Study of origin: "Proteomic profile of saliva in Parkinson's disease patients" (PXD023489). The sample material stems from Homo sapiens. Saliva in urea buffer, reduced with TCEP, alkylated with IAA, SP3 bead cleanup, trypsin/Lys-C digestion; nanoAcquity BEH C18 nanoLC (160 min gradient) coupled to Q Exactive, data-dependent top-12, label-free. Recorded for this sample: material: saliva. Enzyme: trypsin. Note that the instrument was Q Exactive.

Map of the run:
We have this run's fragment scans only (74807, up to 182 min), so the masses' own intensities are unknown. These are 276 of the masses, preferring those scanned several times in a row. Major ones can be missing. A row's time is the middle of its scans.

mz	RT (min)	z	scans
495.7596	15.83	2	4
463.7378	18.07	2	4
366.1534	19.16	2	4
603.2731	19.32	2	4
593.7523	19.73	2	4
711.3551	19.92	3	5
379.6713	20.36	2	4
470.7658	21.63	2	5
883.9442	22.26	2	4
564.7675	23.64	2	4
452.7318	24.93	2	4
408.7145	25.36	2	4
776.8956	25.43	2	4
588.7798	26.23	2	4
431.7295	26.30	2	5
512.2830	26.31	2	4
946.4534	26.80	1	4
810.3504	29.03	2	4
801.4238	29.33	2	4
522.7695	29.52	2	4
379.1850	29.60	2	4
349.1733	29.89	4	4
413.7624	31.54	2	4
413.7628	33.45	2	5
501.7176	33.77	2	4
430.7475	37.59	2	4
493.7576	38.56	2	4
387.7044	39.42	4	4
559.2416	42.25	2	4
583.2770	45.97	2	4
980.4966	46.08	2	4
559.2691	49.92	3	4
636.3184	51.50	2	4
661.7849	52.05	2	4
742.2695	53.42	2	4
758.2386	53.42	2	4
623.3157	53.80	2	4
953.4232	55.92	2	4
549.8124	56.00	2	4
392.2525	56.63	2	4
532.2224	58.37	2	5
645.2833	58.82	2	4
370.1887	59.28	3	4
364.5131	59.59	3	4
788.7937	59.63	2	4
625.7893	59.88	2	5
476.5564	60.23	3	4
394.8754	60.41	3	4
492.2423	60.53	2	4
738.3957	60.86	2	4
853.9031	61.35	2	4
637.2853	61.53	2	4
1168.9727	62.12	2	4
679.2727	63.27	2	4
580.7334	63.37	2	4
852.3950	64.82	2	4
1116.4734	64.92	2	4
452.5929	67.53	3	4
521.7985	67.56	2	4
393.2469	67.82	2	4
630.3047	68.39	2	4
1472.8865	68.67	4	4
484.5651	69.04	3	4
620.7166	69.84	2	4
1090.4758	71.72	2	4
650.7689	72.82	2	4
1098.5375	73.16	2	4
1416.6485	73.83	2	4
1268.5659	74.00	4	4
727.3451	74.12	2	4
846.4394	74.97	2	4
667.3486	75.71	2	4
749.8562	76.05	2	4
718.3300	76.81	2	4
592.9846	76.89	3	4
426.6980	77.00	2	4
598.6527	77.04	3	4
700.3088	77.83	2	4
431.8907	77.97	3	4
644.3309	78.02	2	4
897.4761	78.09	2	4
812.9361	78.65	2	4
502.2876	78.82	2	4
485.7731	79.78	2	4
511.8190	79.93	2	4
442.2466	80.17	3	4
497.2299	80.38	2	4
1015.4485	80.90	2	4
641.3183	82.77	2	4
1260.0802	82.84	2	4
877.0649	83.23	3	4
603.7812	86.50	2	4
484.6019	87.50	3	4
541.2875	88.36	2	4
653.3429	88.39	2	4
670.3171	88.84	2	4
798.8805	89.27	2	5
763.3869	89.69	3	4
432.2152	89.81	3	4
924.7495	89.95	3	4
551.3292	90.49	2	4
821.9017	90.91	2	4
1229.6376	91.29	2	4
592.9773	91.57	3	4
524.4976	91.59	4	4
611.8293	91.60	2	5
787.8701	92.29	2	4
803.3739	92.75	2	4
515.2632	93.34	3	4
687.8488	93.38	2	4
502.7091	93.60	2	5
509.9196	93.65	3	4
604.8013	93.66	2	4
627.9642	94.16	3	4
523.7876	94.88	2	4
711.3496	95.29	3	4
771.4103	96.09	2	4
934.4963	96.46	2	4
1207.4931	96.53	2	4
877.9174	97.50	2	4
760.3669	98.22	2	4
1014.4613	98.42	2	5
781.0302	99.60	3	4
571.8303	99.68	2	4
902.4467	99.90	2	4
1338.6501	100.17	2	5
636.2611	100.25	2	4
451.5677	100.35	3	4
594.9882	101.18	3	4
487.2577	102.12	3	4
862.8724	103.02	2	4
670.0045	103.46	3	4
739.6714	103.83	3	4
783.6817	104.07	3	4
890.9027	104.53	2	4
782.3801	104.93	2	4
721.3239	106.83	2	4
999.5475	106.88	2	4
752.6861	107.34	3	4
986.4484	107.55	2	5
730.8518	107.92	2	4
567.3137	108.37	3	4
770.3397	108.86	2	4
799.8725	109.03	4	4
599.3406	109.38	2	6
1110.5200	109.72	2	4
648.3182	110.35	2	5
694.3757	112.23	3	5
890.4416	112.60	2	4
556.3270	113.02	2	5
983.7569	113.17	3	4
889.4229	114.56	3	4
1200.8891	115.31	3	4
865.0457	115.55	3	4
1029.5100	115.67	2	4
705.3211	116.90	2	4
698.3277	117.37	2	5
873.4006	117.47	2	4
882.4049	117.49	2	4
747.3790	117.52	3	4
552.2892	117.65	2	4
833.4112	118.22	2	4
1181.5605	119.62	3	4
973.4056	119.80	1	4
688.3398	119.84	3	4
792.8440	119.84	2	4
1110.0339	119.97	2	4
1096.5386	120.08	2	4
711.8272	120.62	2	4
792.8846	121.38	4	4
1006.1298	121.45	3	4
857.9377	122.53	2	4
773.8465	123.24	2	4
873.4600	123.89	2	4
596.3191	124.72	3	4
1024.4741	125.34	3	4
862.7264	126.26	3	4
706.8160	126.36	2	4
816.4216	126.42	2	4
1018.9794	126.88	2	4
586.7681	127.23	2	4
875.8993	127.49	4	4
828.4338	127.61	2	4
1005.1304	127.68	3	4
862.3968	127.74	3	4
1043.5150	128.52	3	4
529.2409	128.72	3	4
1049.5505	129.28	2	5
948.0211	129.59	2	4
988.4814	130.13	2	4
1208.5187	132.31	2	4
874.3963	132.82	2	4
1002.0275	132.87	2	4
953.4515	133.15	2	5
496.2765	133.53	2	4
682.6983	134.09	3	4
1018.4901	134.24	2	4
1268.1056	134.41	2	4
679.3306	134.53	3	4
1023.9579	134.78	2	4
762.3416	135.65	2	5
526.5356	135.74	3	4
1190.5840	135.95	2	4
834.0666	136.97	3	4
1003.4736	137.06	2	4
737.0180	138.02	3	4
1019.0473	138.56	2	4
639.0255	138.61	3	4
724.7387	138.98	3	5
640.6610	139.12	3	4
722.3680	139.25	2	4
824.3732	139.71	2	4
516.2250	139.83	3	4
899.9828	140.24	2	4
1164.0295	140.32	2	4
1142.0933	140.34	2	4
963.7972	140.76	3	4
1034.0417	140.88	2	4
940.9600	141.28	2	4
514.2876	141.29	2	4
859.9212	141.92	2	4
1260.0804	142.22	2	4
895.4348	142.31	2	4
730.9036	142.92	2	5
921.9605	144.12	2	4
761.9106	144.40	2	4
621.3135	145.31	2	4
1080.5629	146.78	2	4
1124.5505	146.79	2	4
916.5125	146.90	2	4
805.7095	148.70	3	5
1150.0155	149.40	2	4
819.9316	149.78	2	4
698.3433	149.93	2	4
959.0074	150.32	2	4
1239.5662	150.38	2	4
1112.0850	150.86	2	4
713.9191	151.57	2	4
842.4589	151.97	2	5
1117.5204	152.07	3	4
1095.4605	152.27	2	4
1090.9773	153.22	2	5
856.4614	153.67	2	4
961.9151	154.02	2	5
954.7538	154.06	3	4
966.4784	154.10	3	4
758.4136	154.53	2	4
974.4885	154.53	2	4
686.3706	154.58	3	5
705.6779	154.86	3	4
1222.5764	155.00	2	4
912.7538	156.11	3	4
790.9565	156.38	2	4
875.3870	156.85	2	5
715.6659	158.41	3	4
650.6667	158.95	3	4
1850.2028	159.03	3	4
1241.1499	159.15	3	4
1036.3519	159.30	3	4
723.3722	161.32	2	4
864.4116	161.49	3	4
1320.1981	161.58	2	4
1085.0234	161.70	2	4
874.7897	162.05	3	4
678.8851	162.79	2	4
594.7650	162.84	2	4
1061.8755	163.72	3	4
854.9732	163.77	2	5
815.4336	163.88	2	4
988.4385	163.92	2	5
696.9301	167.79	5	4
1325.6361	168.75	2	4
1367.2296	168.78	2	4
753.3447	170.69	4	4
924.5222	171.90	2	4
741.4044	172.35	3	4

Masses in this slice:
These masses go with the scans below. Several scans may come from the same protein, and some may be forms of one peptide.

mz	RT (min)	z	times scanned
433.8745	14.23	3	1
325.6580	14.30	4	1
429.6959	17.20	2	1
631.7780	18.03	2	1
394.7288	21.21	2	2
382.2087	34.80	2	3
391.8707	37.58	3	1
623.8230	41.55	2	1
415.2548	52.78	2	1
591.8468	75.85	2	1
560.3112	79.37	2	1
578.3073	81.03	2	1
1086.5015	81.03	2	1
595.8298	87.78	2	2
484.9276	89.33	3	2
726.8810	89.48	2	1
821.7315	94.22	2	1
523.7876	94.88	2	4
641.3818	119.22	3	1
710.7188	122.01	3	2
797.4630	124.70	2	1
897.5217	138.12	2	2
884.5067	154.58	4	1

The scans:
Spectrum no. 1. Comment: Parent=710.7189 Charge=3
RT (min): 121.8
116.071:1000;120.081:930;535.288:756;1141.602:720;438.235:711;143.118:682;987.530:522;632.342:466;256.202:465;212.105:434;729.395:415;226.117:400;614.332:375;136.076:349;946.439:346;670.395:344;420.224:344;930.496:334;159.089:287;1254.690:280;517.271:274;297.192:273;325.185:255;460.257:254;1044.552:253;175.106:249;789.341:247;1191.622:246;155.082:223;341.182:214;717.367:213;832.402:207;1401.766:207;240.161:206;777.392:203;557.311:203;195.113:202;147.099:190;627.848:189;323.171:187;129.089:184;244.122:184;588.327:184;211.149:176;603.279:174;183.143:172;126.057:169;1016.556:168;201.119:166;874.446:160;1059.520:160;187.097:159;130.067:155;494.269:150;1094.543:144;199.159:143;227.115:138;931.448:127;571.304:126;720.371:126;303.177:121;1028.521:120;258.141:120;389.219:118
Top candidate: IPPPPPAPYGPGIFPPPPPQP
Reliability: near certain, 99%
Other possibilities: none found
From: Submaxillary gland androgen-regulated protein 3B (SMR3B, P02814)
Fragment ions: y1 (116.07), y3 (341.18), y4 (438.24), y5 (535.29), y6 (632.34), y7 (729.40), b7 (670.40), b10 (987.53), b12 (1141.60), b13 (1254.69), b14 (1401.77), y2-H2O (226.12), y3-H2O (323.17), y4-H2O (420.22), internal GPG (212.11), internal GPGI (325.19), internal PPPP (389.22), internal PPPPA (460.26), internal PPPPPA (557.31), internal PPPPPQ (614.33), F immonium (120.08), Y immonium (136.08)

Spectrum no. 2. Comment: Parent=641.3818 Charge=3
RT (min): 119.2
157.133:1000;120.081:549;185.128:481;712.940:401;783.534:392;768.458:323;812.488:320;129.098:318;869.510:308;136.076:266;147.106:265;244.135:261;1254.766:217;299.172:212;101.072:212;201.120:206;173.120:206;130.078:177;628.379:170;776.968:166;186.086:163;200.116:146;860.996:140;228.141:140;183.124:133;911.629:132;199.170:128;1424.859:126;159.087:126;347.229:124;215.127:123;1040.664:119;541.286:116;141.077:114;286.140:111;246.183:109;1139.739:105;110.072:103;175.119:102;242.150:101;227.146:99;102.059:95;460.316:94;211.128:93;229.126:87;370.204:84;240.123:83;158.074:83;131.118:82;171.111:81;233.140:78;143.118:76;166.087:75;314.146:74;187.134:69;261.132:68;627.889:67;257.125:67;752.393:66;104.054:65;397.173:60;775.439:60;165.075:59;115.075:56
Top candidate: ALNAQGLDVEKPLILTVK
Reliability: near certain, 99%
Other possibilities: none found
From: Desmoglein-3 (DSG3, P32926)
Fragment ions: y2 (246.18), y3 (347.23), y4 (460.32), y7 (783.53), y8 (911.63), y9 (1040.66), y10 (1139.74), y11 (1254.77), y11++ (627.89), y13++ (712.94), y14++ (776.97), y15++ (812.49), y16++ (869.51), b2 (185.13), b3 (299.17), b4 (370.20), y14-NH3++ (768.46), y16-NH3++ (861.00), a2 (157.13), internal GL-CO (143.12), internal GL (171.11), internal NA (186.09), internal AQG (257.13), internal GLD (286.14), internal NAQ (314.15), Q immonium (101.07)

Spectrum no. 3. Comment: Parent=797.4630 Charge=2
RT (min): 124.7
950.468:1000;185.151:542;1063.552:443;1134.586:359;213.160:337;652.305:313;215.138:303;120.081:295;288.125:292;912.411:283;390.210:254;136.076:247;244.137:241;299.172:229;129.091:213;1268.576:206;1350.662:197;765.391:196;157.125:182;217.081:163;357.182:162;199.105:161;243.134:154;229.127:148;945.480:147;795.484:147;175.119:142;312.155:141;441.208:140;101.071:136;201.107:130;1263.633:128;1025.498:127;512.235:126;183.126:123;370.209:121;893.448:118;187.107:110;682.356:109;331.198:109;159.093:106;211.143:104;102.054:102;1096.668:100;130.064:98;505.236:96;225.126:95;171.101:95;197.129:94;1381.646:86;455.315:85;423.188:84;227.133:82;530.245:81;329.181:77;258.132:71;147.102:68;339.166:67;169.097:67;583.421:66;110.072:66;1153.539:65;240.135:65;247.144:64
Against scan 2, the neutral mass is about 328.21 Da lighter. Shared peaks include that scan's b3 and b4. Moved by the same mass: scan 2's y7 to 455.32 (y4 here), y8 to 583.42 (y5 here).
Top candidate: ALNAQGLDVEKPLIL
Reliability: likely, 75%
Other possibilities: none found
From: Desmoglein-3 (DSG3, P32926), if the peptide is right
Fragment ions: y4 (455.32), y5 (583.42), y10 (1096.67), b3 (299.17), b4 (370.21), b8-H2O (765.39), Q immonium (101.07), E immonium (102.05)

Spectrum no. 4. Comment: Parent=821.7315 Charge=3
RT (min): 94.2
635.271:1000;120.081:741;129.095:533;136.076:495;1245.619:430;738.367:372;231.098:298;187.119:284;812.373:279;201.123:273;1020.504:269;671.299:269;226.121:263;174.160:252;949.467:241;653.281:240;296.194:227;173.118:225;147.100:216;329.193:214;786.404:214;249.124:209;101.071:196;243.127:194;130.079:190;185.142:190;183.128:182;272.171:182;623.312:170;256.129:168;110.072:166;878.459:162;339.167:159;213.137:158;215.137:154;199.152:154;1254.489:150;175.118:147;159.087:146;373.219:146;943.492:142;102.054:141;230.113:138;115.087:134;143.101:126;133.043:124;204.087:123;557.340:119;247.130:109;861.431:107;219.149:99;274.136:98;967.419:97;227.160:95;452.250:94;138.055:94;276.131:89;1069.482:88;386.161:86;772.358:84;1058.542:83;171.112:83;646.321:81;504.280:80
Top candidate: VTLIDATTC[Carbamidomethyl]NEPQAYNDAITPR
Reliability: very likely, 90%
Other possibilities: none found
From: Transmembrane protease serine 11E (TMPRSS11E, Q9UL52)
Fragment ions: y1 (175.12), y2 (272.17), y3 (373.22), y5 (557.34), y7 (786.40), y8 (949.47), y9 (1020.50), y11 (1245.62), y11++ (623.31), b2 (201.12), b3-H2O (296.19), internal ATT-H2O (256.13), internal ATT (274.14), Q immonium (101.07), E immonium (102.05), C(cam) immonium (133.04), Y immonium (136.08)

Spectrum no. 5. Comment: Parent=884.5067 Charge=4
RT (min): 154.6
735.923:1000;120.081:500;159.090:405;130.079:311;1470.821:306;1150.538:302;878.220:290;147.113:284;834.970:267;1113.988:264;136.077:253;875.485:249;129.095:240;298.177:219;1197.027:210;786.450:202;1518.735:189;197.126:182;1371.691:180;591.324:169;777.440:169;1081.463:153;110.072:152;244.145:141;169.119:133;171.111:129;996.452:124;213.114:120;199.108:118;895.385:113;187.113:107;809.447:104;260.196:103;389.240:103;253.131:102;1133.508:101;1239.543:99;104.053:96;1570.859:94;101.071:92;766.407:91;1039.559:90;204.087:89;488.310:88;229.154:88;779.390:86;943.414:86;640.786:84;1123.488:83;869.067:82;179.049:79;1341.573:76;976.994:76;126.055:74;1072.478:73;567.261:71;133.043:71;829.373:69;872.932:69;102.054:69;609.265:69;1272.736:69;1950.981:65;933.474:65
Top candidate: unknown

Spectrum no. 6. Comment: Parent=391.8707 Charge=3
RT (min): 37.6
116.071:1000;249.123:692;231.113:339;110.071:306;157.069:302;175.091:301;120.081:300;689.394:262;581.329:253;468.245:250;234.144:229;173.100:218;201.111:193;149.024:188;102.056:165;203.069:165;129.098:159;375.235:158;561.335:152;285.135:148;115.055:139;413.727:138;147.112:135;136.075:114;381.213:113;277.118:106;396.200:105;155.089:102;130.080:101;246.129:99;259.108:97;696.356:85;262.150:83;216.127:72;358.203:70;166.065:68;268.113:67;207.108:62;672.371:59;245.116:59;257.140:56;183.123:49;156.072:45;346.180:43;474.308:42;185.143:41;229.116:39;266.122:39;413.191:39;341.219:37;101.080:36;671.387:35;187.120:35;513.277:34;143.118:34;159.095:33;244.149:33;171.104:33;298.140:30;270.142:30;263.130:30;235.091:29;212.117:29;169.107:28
Top candidate: AEFHQSVISR
Reliability: near certain, 99%
Other possibilities: none found
From: Desmoglein-3 (DSG3, P32926)
Fragment ions: y2 (262.15), y3 (375.24), y4 (474.31), y5 (561.34), y6 (689.39), y7++ (413.73), y3-NH3 (358.20), y6-H2O (671.39), y6-NH3 (672.37), b5-H2O++ (298.14), E immonium (102.06), H immonium (110.07), F immonium (120.08)

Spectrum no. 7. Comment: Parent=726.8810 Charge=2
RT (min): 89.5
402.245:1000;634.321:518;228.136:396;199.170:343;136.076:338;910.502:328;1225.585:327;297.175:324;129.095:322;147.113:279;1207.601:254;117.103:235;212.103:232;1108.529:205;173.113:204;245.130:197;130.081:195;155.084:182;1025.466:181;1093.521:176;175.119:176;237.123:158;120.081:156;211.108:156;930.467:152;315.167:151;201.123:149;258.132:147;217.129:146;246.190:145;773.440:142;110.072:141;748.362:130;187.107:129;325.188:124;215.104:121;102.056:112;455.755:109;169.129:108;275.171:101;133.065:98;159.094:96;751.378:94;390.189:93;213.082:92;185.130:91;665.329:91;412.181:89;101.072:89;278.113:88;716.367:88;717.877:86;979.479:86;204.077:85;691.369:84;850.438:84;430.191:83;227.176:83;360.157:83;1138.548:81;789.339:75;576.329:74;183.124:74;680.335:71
Top candidate: ATEGAIHAVEEVVK
Reliability: very likely, 90%
Other possibilities: none found
From: Protein FAM25A (FAM25A, B3EWG3)
Fragment ions: y1 (147.11), y7 (773.44), y8 (910.50), y8++ (455.76), y11++ (576.33), y13++ (691.37), b5 (430.19), b7 (680.34), b8 (751.38), b9 (850.44), b10 (979.48), b11 (1108.53), b12 (1207.60), b2-H2O (155.08), b5-H2O (412.18), p-H2O++ (717.88), E immonium (102.06), H immonium (110.07)

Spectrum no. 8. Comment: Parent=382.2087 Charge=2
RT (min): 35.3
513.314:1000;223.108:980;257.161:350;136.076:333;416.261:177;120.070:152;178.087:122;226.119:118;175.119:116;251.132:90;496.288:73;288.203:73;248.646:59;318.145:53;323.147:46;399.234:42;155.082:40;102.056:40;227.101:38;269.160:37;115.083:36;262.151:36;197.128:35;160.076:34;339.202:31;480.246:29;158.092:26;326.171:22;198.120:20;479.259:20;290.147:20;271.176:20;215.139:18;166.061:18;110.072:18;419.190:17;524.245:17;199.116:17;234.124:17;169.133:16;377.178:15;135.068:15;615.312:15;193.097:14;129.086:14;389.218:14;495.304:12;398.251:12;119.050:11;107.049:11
Top candidate: PGYTGIR
Reliability: long shot, 30%
Other possibilities: PGYTGLR (long shot, 30%)
I/L variants: identical fragment masses.
From: Ubiquitin carboxyl-terminal hydrolase 5 (USP5, P45974) (or a close relative), if the peptide is right
Fragment ions (first sequence): y1 (175.12), y2 (288.20), b2 (155.08), b3 (318.15), b4 (419.19), y1-NH3 (158.09), y2-NH3 (271.18), a3 (290.15), Y immonium (136.08)

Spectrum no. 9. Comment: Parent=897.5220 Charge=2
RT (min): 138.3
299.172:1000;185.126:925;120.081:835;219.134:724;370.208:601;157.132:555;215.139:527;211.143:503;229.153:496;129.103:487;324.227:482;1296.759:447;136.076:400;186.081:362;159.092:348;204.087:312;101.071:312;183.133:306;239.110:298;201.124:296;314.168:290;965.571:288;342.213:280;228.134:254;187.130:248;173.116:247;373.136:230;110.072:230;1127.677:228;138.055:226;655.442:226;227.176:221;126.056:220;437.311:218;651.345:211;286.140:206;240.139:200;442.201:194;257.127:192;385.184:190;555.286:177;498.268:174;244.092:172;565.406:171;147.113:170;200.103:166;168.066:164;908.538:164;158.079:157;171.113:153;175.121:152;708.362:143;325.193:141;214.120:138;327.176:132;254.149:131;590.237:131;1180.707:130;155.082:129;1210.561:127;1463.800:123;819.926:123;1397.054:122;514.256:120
Against scan 2, the neutral mass is about 128.09 Da lighter. Shared peaks include that scan's b2, b3 and b4. Moved by the same mass: that scan's y3 to 219.13 (y2 here), y7 to 655.44 (y6 here).
Top candidate: ALNAQGLDVEKPLILTV
Reliability: likely, 80%
Other possibilities: none found
From: Desmoglein-3 (DSG3, P32926), if the peptide is right
Fragment ions: y2 (219.13), y6 (655.44), y12 (1296.76), b2 (185.13), b3 (299.17), b4 (370.21), b5 (498.27), b6 (555.29), y2-H2O (201.12), b7-NH3 (651.35), a2 (157.13), a4 (342.21), internal AQG (257.13), internal GLD (286.14), internal PLI (324.23), internal PLIL (437.31), Q immonium (101.07)

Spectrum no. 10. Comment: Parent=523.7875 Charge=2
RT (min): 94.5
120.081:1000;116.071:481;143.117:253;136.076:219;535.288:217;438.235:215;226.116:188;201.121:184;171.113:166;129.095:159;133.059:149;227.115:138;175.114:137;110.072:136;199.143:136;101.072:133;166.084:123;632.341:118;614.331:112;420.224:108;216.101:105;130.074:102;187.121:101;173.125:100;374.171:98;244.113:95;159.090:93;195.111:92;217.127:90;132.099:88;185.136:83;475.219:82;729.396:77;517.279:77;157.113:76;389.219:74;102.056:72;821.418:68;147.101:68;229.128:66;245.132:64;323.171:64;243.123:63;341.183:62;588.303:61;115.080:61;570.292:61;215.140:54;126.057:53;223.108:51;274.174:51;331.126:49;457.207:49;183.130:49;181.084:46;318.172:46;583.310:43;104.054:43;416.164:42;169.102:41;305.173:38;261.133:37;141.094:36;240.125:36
Relative to scan 1, the neutral mass is about 1083.57 Da lighter. Shared peaks include that scan's y1, y3, y4, y5, y6 and y7. Shifted by that mass: that scan's b13 to 171.11 (b2 here).
Top candidate: GIFPPPPPQP
Reliability: near certain, 99%
Other possibilities: none found
From: Submaxillary gland androgen-regulated protein 3B (SMR3B, P02814)
Fragment ions: y1 (116.07), y3 (341.18), y4 (438.24), y5 (535.29), y6 (632.34), y7 (729.40), b2 (171.11), y3-H2O (323.17), y4-H2O (420.22), a2 (143.12), internal PPPP (389.22), internal PPPPQ (517.28), internal PPPPPQ (614.33), Q immonium (101.07), F immonium (120.08)

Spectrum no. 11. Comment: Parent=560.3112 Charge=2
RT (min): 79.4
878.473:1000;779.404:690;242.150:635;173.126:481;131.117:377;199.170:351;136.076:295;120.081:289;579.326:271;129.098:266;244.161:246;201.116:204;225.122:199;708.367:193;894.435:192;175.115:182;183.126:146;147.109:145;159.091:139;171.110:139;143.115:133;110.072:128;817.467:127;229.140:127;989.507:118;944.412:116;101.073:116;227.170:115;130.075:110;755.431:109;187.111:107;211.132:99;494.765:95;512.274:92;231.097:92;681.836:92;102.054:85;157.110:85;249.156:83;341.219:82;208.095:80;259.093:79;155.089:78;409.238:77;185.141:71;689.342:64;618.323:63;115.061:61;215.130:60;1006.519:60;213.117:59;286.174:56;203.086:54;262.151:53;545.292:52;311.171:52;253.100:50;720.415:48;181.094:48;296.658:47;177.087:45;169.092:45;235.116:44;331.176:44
Top candidate: LQVAEGFISR
Reliability: near certain, 99%
Other possibilities: none found
From: Macrophage-capping protein (CAPG, P40121)
Fragment ions: y2 (262.15), y5 (579.33), y6 (708.37), y7 (779.40), y8 (878.47), b2 (242.15), b3 (341.22), y1-H2O (157.11), y9-NH3 (989.51), y9-H2O++ (494.77), b2-NH3 (225.12), E immonium (102.05), F immonium (120.08)

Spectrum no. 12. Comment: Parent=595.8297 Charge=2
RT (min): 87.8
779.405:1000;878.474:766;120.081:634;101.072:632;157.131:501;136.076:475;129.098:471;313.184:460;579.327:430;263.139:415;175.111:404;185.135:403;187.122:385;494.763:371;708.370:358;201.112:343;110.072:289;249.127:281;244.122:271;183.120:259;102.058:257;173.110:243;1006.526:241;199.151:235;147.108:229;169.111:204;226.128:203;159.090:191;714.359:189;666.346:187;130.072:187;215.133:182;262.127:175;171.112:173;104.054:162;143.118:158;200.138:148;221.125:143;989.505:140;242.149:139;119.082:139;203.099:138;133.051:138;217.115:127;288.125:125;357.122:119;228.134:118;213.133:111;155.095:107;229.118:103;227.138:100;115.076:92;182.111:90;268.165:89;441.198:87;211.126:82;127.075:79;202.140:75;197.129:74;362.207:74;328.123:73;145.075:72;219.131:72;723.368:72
Relative to scan 11, the neutral mass is about 71.04 Da heavier. The peaks in common include that scan's y5, y6, y7 and y8. Moved by the same mass: that scan's b2 to 313.18 (b3 here).
Top candidate: ALQVAEGFISR
Reliability: near certain, 99%
Other possibilities: none found
From: Macrophage-capping protein (CAPG, P40121)
Fragment ions: y5 (579.33), y6 (708.37), y7 (779.41), y8 (878.47), y9 (1006.53), b3 (313.18), y9-NH3 (989.51), y9-H2O++ (494.76), a2 (157.13), Q immonium (101.07), F immonium (120.08)

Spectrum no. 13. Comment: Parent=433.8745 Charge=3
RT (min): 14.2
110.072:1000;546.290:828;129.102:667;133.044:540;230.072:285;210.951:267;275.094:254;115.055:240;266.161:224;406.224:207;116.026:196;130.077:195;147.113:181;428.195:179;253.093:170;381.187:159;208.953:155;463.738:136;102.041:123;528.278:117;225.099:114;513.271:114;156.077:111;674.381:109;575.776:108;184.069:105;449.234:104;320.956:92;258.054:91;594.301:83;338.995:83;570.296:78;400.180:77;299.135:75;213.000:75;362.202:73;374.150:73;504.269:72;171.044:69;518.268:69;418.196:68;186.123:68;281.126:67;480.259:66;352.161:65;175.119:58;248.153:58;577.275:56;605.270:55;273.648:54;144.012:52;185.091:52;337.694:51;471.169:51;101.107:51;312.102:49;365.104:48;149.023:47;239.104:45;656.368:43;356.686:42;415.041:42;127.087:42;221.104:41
Top candidate: C[Carbamidomethyl]NVDHKPSNTK
Reliability: near certain, 99%
Other possibilities: none found
From: Immunoglobulin heavy constant gamma 4 (IGHG4, P01861) (or a close relative)
Fragment ions: y1 (147.11), y3 (362.20), y4 (449.23), y5 (546.29), y5++ (273.65), y6 (674.38), y6++ (337.69), y7++ (406.22), y8++ (463.74), y9++ (513.27), y10++ (570.30), b3 (374.15), y1-H2O (129.10), y5-H2O (528.28), y6-H2O (656.37), y9-H2O++ (504.27), b2-NH3 (258.05), b4-H2O (471.17), a1 (133.04), p-NH3+++ (428.20), internal PS (185.09), internal DH-CO (225.10), internal DH (253.09), internal HK (266.16), internal PSN-H2O (281.13), internal PSN (299.14), internal VDH (352.16), internal DHK (381.19), internal PSNT (400.18), internal VDHK (480.26), K immonium (101.11), H immonium (110.07)

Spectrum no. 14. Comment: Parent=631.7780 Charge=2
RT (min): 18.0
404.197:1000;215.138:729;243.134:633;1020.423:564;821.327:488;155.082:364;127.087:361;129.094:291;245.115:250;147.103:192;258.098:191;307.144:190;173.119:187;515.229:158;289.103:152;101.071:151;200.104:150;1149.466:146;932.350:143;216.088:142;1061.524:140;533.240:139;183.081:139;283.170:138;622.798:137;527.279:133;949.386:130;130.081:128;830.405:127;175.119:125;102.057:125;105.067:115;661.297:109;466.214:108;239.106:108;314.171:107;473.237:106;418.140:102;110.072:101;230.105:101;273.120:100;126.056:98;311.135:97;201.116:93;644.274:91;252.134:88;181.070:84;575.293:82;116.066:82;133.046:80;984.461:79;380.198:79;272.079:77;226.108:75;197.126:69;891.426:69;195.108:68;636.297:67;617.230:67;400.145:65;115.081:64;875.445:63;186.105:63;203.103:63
Top candidate: LEAQC[Carbamidomethyl]QEPC[Carbamidomethyl]K
Reliability: near certain, 99%
Other possibilities: none found
From: Fibrinogen gamma chain (FGG, P02679)
Fragment ions: y2 (307.14), y3 (404.20), y4 (533.24), y5 (661.30), y6 (821.33), y7 (949.39), y8 (1020.42), y9 (1149.47), b2 (243.13), b3 (314.17), y4-H2O (515.23), y5-NH3 (644.27), a2 (215.14), internal AQ (200.10), internal C[Carbamidomethyl]QE (418.14), Q immonium (101.07)

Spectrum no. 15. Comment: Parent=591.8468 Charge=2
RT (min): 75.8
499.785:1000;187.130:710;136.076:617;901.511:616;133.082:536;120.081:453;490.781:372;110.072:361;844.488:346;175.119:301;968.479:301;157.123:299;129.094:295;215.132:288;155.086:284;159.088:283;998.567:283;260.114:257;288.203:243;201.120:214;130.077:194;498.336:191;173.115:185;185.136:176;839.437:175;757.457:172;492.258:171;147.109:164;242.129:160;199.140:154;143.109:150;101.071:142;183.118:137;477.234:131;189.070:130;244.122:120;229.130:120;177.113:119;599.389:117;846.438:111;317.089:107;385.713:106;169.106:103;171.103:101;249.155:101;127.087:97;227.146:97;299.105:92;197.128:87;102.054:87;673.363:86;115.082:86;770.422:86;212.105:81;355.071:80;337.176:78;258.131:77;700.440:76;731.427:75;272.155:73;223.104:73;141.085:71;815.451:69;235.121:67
Top candidate: ALPGSGTTPLLR
Reliability: near certain, 99%
Other possibilities: none found
From: Periplakin (PPL, O60437)
Fragment ions: y1 (175.12), y2 (288.20), y4 (498.34), y5 (599.39), y6 (700.44), y7 (757.46), y8 (844.49), y9 (901.51), y10 (998.57), y10++ (499.79), y10-H2O++ (490.78)

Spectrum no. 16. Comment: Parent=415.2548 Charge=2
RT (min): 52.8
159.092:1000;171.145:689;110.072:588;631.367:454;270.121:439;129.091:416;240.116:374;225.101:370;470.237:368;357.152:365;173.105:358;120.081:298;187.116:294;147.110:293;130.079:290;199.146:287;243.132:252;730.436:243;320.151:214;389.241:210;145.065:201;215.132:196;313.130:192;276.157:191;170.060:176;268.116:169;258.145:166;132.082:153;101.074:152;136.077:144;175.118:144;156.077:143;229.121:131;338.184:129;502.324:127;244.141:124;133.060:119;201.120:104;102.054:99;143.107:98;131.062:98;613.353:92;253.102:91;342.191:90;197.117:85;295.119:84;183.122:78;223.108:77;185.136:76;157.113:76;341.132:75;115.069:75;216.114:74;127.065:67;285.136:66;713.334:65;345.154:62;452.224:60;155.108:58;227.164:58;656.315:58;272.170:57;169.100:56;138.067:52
Top candidate: VVELIEK
Reliability: near certain, 99%
Other possibilities: none found
From: Adenylate kinase 2, mitochondrial (AK2, P54819)
Fragment ions: y2 (276.16), y3 (389.24), y4 (502.32), y5 (631.37), y6 (730.44), b2 (199.15), y2-H2O (258.15), y5-H2O (613.35), E immonium (102.05)

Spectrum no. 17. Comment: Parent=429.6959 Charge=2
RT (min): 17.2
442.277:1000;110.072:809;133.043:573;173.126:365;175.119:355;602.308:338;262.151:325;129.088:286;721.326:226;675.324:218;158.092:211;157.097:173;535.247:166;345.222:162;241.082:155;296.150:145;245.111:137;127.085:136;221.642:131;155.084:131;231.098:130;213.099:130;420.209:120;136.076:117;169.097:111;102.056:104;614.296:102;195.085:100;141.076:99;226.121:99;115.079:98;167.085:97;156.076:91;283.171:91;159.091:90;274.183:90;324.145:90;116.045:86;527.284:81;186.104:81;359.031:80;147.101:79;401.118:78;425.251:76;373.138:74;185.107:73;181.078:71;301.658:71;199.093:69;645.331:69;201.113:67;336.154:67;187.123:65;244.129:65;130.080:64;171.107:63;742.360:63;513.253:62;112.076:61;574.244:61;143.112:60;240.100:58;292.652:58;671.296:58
Top candidate: HWGTDSR
Reliability: very likely, 90%
Other possibilities: none found
From: Guanine nucleotide-binding protein G(I)/G(S)/G(T) subunit beta-2 (GNB2, P62879) (or a close relative)
Fragment ions: y1 (175.12), y2 (262.15), y5 (535.25), y6 (721.33), b2 (324.15), y1-NH3 (158.09), a2 (296.15), H immonium (110.07), W immonium (159.09)

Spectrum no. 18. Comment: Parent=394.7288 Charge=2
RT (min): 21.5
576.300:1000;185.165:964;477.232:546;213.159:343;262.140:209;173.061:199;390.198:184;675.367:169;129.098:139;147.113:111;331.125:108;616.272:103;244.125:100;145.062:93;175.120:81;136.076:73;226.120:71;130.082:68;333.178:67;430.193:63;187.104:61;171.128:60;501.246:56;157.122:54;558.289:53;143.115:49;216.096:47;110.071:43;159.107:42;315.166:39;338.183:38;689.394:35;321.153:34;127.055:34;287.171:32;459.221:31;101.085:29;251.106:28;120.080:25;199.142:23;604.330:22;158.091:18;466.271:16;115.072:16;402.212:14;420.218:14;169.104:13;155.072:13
Top candidate: LVVSGADK
Reliability: near certain, 99%
Other possibilities: none found
From: Desmoglein-3 (DSG3, P32926)
Fragment ions: y1 (147.11), y2 (262.14), y3 (333.18), y4 (390.20), y5 (477.23), y6 (576.30), y7 (675.37), y7++ (338.18), b2 (213.16), y2-H2O (244.13), y3-H2O (315.17), y5-H2O (459.22), y6-H2O (558.29), a2 (185.17), internal SG (145.06), internal VV (199.14), internal SGA (216.10), internal SGAD (331.13)

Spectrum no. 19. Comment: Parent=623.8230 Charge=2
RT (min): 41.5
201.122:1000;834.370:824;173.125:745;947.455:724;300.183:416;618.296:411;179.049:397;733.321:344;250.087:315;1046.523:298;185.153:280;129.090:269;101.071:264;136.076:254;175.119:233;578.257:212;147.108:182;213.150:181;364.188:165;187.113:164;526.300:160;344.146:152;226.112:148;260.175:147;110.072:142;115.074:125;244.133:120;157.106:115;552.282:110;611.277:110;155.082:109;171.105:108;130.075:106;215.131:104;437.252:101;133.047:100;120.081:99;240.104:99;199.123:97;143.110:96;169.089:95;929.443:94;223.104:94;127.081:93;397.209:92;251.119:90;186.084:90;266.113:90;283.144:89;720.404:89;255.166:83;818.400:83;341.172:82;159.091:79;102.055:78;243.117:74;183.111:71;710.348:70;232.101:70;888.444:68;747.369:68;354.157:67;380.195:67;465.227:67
Top candidate: SLVLTDSQNNR
Reliability: near certain, 99%
Other possibilities: none found
From: Desmoglein-3 (DSG3, P32926)
Fragment ions: y1 (175.12), y5 (618.30), y6 (733.32), y7 (834.37), y8 (947.46), y9 (1046.52), b2 (201.12), y8-H2O (929.44), y8-H2O++ (465.23), b2-H2O (183.11), Q immonium (101.07)

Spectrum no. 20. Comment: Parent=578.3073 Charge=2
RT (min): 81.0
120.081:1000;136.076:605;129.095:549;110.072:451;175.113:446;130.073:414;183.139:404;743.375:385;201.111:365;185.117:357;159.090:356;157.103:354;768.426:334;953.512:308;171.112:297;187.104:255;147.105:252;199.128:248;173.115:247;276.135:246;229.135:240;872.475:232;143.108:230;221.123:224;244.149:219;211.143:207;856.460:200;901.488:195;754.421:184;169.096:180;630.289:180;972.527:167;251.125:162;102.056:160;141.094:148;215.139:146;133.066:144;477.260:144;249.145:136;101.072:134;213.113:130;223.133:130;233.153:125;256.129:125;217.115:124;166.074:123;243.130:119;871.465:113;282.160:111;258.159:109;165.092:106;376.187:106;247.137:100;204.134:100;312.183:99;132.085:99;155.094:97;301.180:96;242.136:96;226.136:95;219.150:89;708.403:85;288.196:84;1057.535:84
Top candidate: TTPLIEYYR
Reliability: likely, 75%
Other possibilities: none found
From: Adenylate kinase 2, mitochondrial (AK2, P54819), if the peptide is right
Fragment ions: y4 (630.29), y5 (743.38), y6 (856.46), y7 (953.51), y7++ (477.26), E immonium (102.06), Y immonium (136.08)

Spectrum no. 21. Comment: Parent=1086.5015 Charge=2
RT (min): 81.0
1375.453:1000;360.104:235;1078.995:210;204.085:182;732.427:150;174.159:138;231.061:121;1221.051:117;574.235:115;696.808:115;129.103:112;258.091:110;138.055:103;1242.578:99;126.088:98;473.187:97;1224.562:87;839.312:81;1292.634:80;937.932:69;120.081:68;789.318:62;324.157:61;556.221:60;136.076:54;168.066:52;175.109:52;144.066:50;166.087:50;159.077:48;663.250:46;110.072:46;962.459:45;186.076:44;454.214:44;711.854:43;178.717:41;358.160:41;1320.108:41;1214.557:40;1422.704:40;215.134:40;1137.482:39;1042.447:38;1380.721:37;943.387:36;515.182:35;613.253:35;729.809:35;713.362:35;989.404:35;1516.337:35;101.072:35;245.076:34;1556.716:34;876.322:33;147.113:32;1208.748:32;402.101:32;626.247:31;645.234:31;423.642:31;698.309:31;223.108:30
Top candidate: no peptide assigned

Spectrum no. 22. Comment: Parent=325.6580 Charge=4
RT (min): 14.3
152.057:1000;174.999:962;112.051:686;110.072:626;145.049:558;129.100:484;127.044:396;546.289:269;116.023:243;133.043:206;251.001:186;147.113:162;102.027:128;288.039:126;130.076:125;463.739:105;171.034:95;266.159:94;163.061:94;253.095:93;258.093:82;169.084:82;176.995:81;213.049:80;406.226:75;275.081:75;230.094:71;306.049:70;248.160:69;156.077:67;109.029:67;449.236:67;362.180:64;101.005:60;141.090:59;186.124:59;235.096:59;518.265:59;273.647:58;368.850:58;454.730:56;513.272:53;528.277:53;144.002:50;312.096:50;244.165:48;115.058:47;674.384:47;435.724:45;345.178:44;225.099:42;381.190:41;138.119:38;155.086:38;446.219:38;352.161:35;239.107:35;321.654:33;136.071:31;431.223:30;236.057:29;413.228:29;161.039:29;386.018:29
Same neutral mass as scan 13, at another charge and at about the same time. Recurring here: that scan's y1, y4, y5, y5++, y6, y7++, y8++ and y9++.
Top candidate: C[Carbamidomethyl]NVDHKPSNTK
Reliability: near certain, 99%
Other possibilities: none found
From: Immunoglobulin heavy constant gamma 4 (IGHG4, P01861) (or a close relative)
Fragment ions: y1 (147.11), y2 (248.16), y4 (449.24), y5 (546.29), y5++ (273.65), y6 (674.38), y7++ (406.23), y8++ (463.74), y9++ (513.27), b2 (275.08), y3-NH3 (345.18), y4-H2O (431.22), y5-H2O (528.28), y8-H2O++ (454.73), a1 (133.04), internal VDH (352.16), internal DHK (381.19), H immonium (110.07)

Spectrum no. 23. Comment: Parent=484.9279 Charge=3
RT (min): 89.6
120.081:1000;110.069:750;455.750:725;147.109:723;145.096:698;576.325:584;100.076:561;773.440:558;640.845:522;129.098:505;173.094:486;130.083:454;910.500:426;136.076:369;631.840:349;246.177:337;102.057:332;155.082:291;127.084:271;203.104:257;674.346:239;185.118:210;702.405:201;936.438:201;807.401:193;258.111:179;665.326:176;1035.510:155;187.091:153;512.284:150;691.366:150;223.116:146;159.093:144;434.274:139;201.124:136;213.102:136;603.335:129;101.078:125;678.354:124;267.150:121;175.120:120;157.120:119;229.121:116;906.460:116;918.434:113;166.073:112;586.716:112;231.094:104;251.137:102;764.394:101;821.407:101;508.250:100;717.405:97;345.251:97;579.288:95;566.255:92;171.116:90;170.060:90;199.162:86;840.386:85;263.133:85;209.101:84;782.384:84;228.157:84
Same neutral mass as scan 7, at another charge and at about the same time. Shared peaks include scan 7's y7, y8, y8++, y11++ and y13++.
Top candidate: ATEGAIHAVEEVVK
Reliability: near certain, 99%
Other possibilities: none found
From: Protein FAM25A (FAM25A, B3EWG3)
Fragment ions: y2 (246.18), y3 (345.25), y5 (603.34), y6 (702.41), y7 (773.44), y8 (910.50), y8++ (455.75), y11++ (576.33), y12++ (640.85), y13++ (691.37), b2 (173.09), y12-H2O++ (631.84), b2-H2O (155.08), a2 (145.10), internal EGA (258.11), H immonium (110.07)

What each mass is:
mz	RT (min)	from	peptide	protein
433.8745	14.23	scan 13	C[Carbamidomethyl]NVDHKPSNTK	IGHG4 (or a close relative)
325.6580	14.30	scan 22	C[Carbamidomethyl]NVDHKPSNTK	IGHG4 (or a close relative)
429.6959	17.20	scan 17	HWGTDSR	GNB2 (or a close relative)
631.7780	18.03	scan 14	LEAQC[Carbamidomethyl]QEPC[Carbamidomethyl]K	FGG
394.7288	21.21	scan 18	LVVSGADK	DSG3
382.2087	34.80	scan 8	PGYTGIR (only a guess)	USP5 (or a close relative), if the peptide is right
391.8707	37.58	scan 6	AEFHQSVISR	DSG3
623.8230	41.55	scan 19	SLVLTDSQNNR	DSG3
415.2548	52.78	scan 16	VVELIEK	AK2
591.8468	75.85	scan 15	ALPGSGTTPLLR	PPL
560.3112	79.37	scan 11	LQVAEGFISR	CAPG
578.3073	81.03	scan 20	TTPLIEYYR (uncertain)	AK2, if the peptide is right
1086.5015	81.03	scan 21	unlabelled	-
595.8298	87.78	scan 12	ALQVAEGFISR	CAPG
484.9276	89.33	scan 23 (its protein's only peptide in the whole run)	ATEGAIHAVEEVVK	FAM25A (rests on one peptide)
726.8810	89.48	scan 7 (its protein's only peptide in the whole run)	ATEGAIHAVEEVVK	FAM25A (rests on one peptide)
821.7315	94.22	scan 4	VTLIDATTC[Carbamidomethyl]NEPQAYNDAITPR	TMPRSS11E
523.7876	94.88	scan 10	GIFPPPPPQP	SMR3B
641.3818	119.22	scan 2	ALNAQGLDVEKPLILTVK	DSG3
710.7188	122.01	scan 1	IPPPPPAPYGPGIFPPPPPQP	SMR3B
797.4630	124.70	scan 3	ALNAQGLDVEKPLIL (uncertain)	DSG3, if the peptide is right
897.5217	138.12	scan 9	ALNAQGLDVEKPLILTV (uncertain)	DSG3, if the peptide is right
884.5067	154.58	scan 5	unlabelled	-

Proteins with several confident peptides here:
- Scans 1 and 10: 2 peptides of Submaxillary gland androgen-regulated protein 3B (SMR3B, P02814). These scans cover residues 59-79 of its 79 residues.
- Scans 2, 6, 18 and 19: 4 peptides of Desmoglein-3 (DSG3, P32926). These scans cover residues 129-146, 235-242, 353-362 and 565-575 of its 999 residues. Scans 3 and 9 may belong here too.
- Scans 11 and 12: 2 peptides of Macrophage-capping protein (CAPG, P40121). These scans cover residues 309-319 of its 348 residues.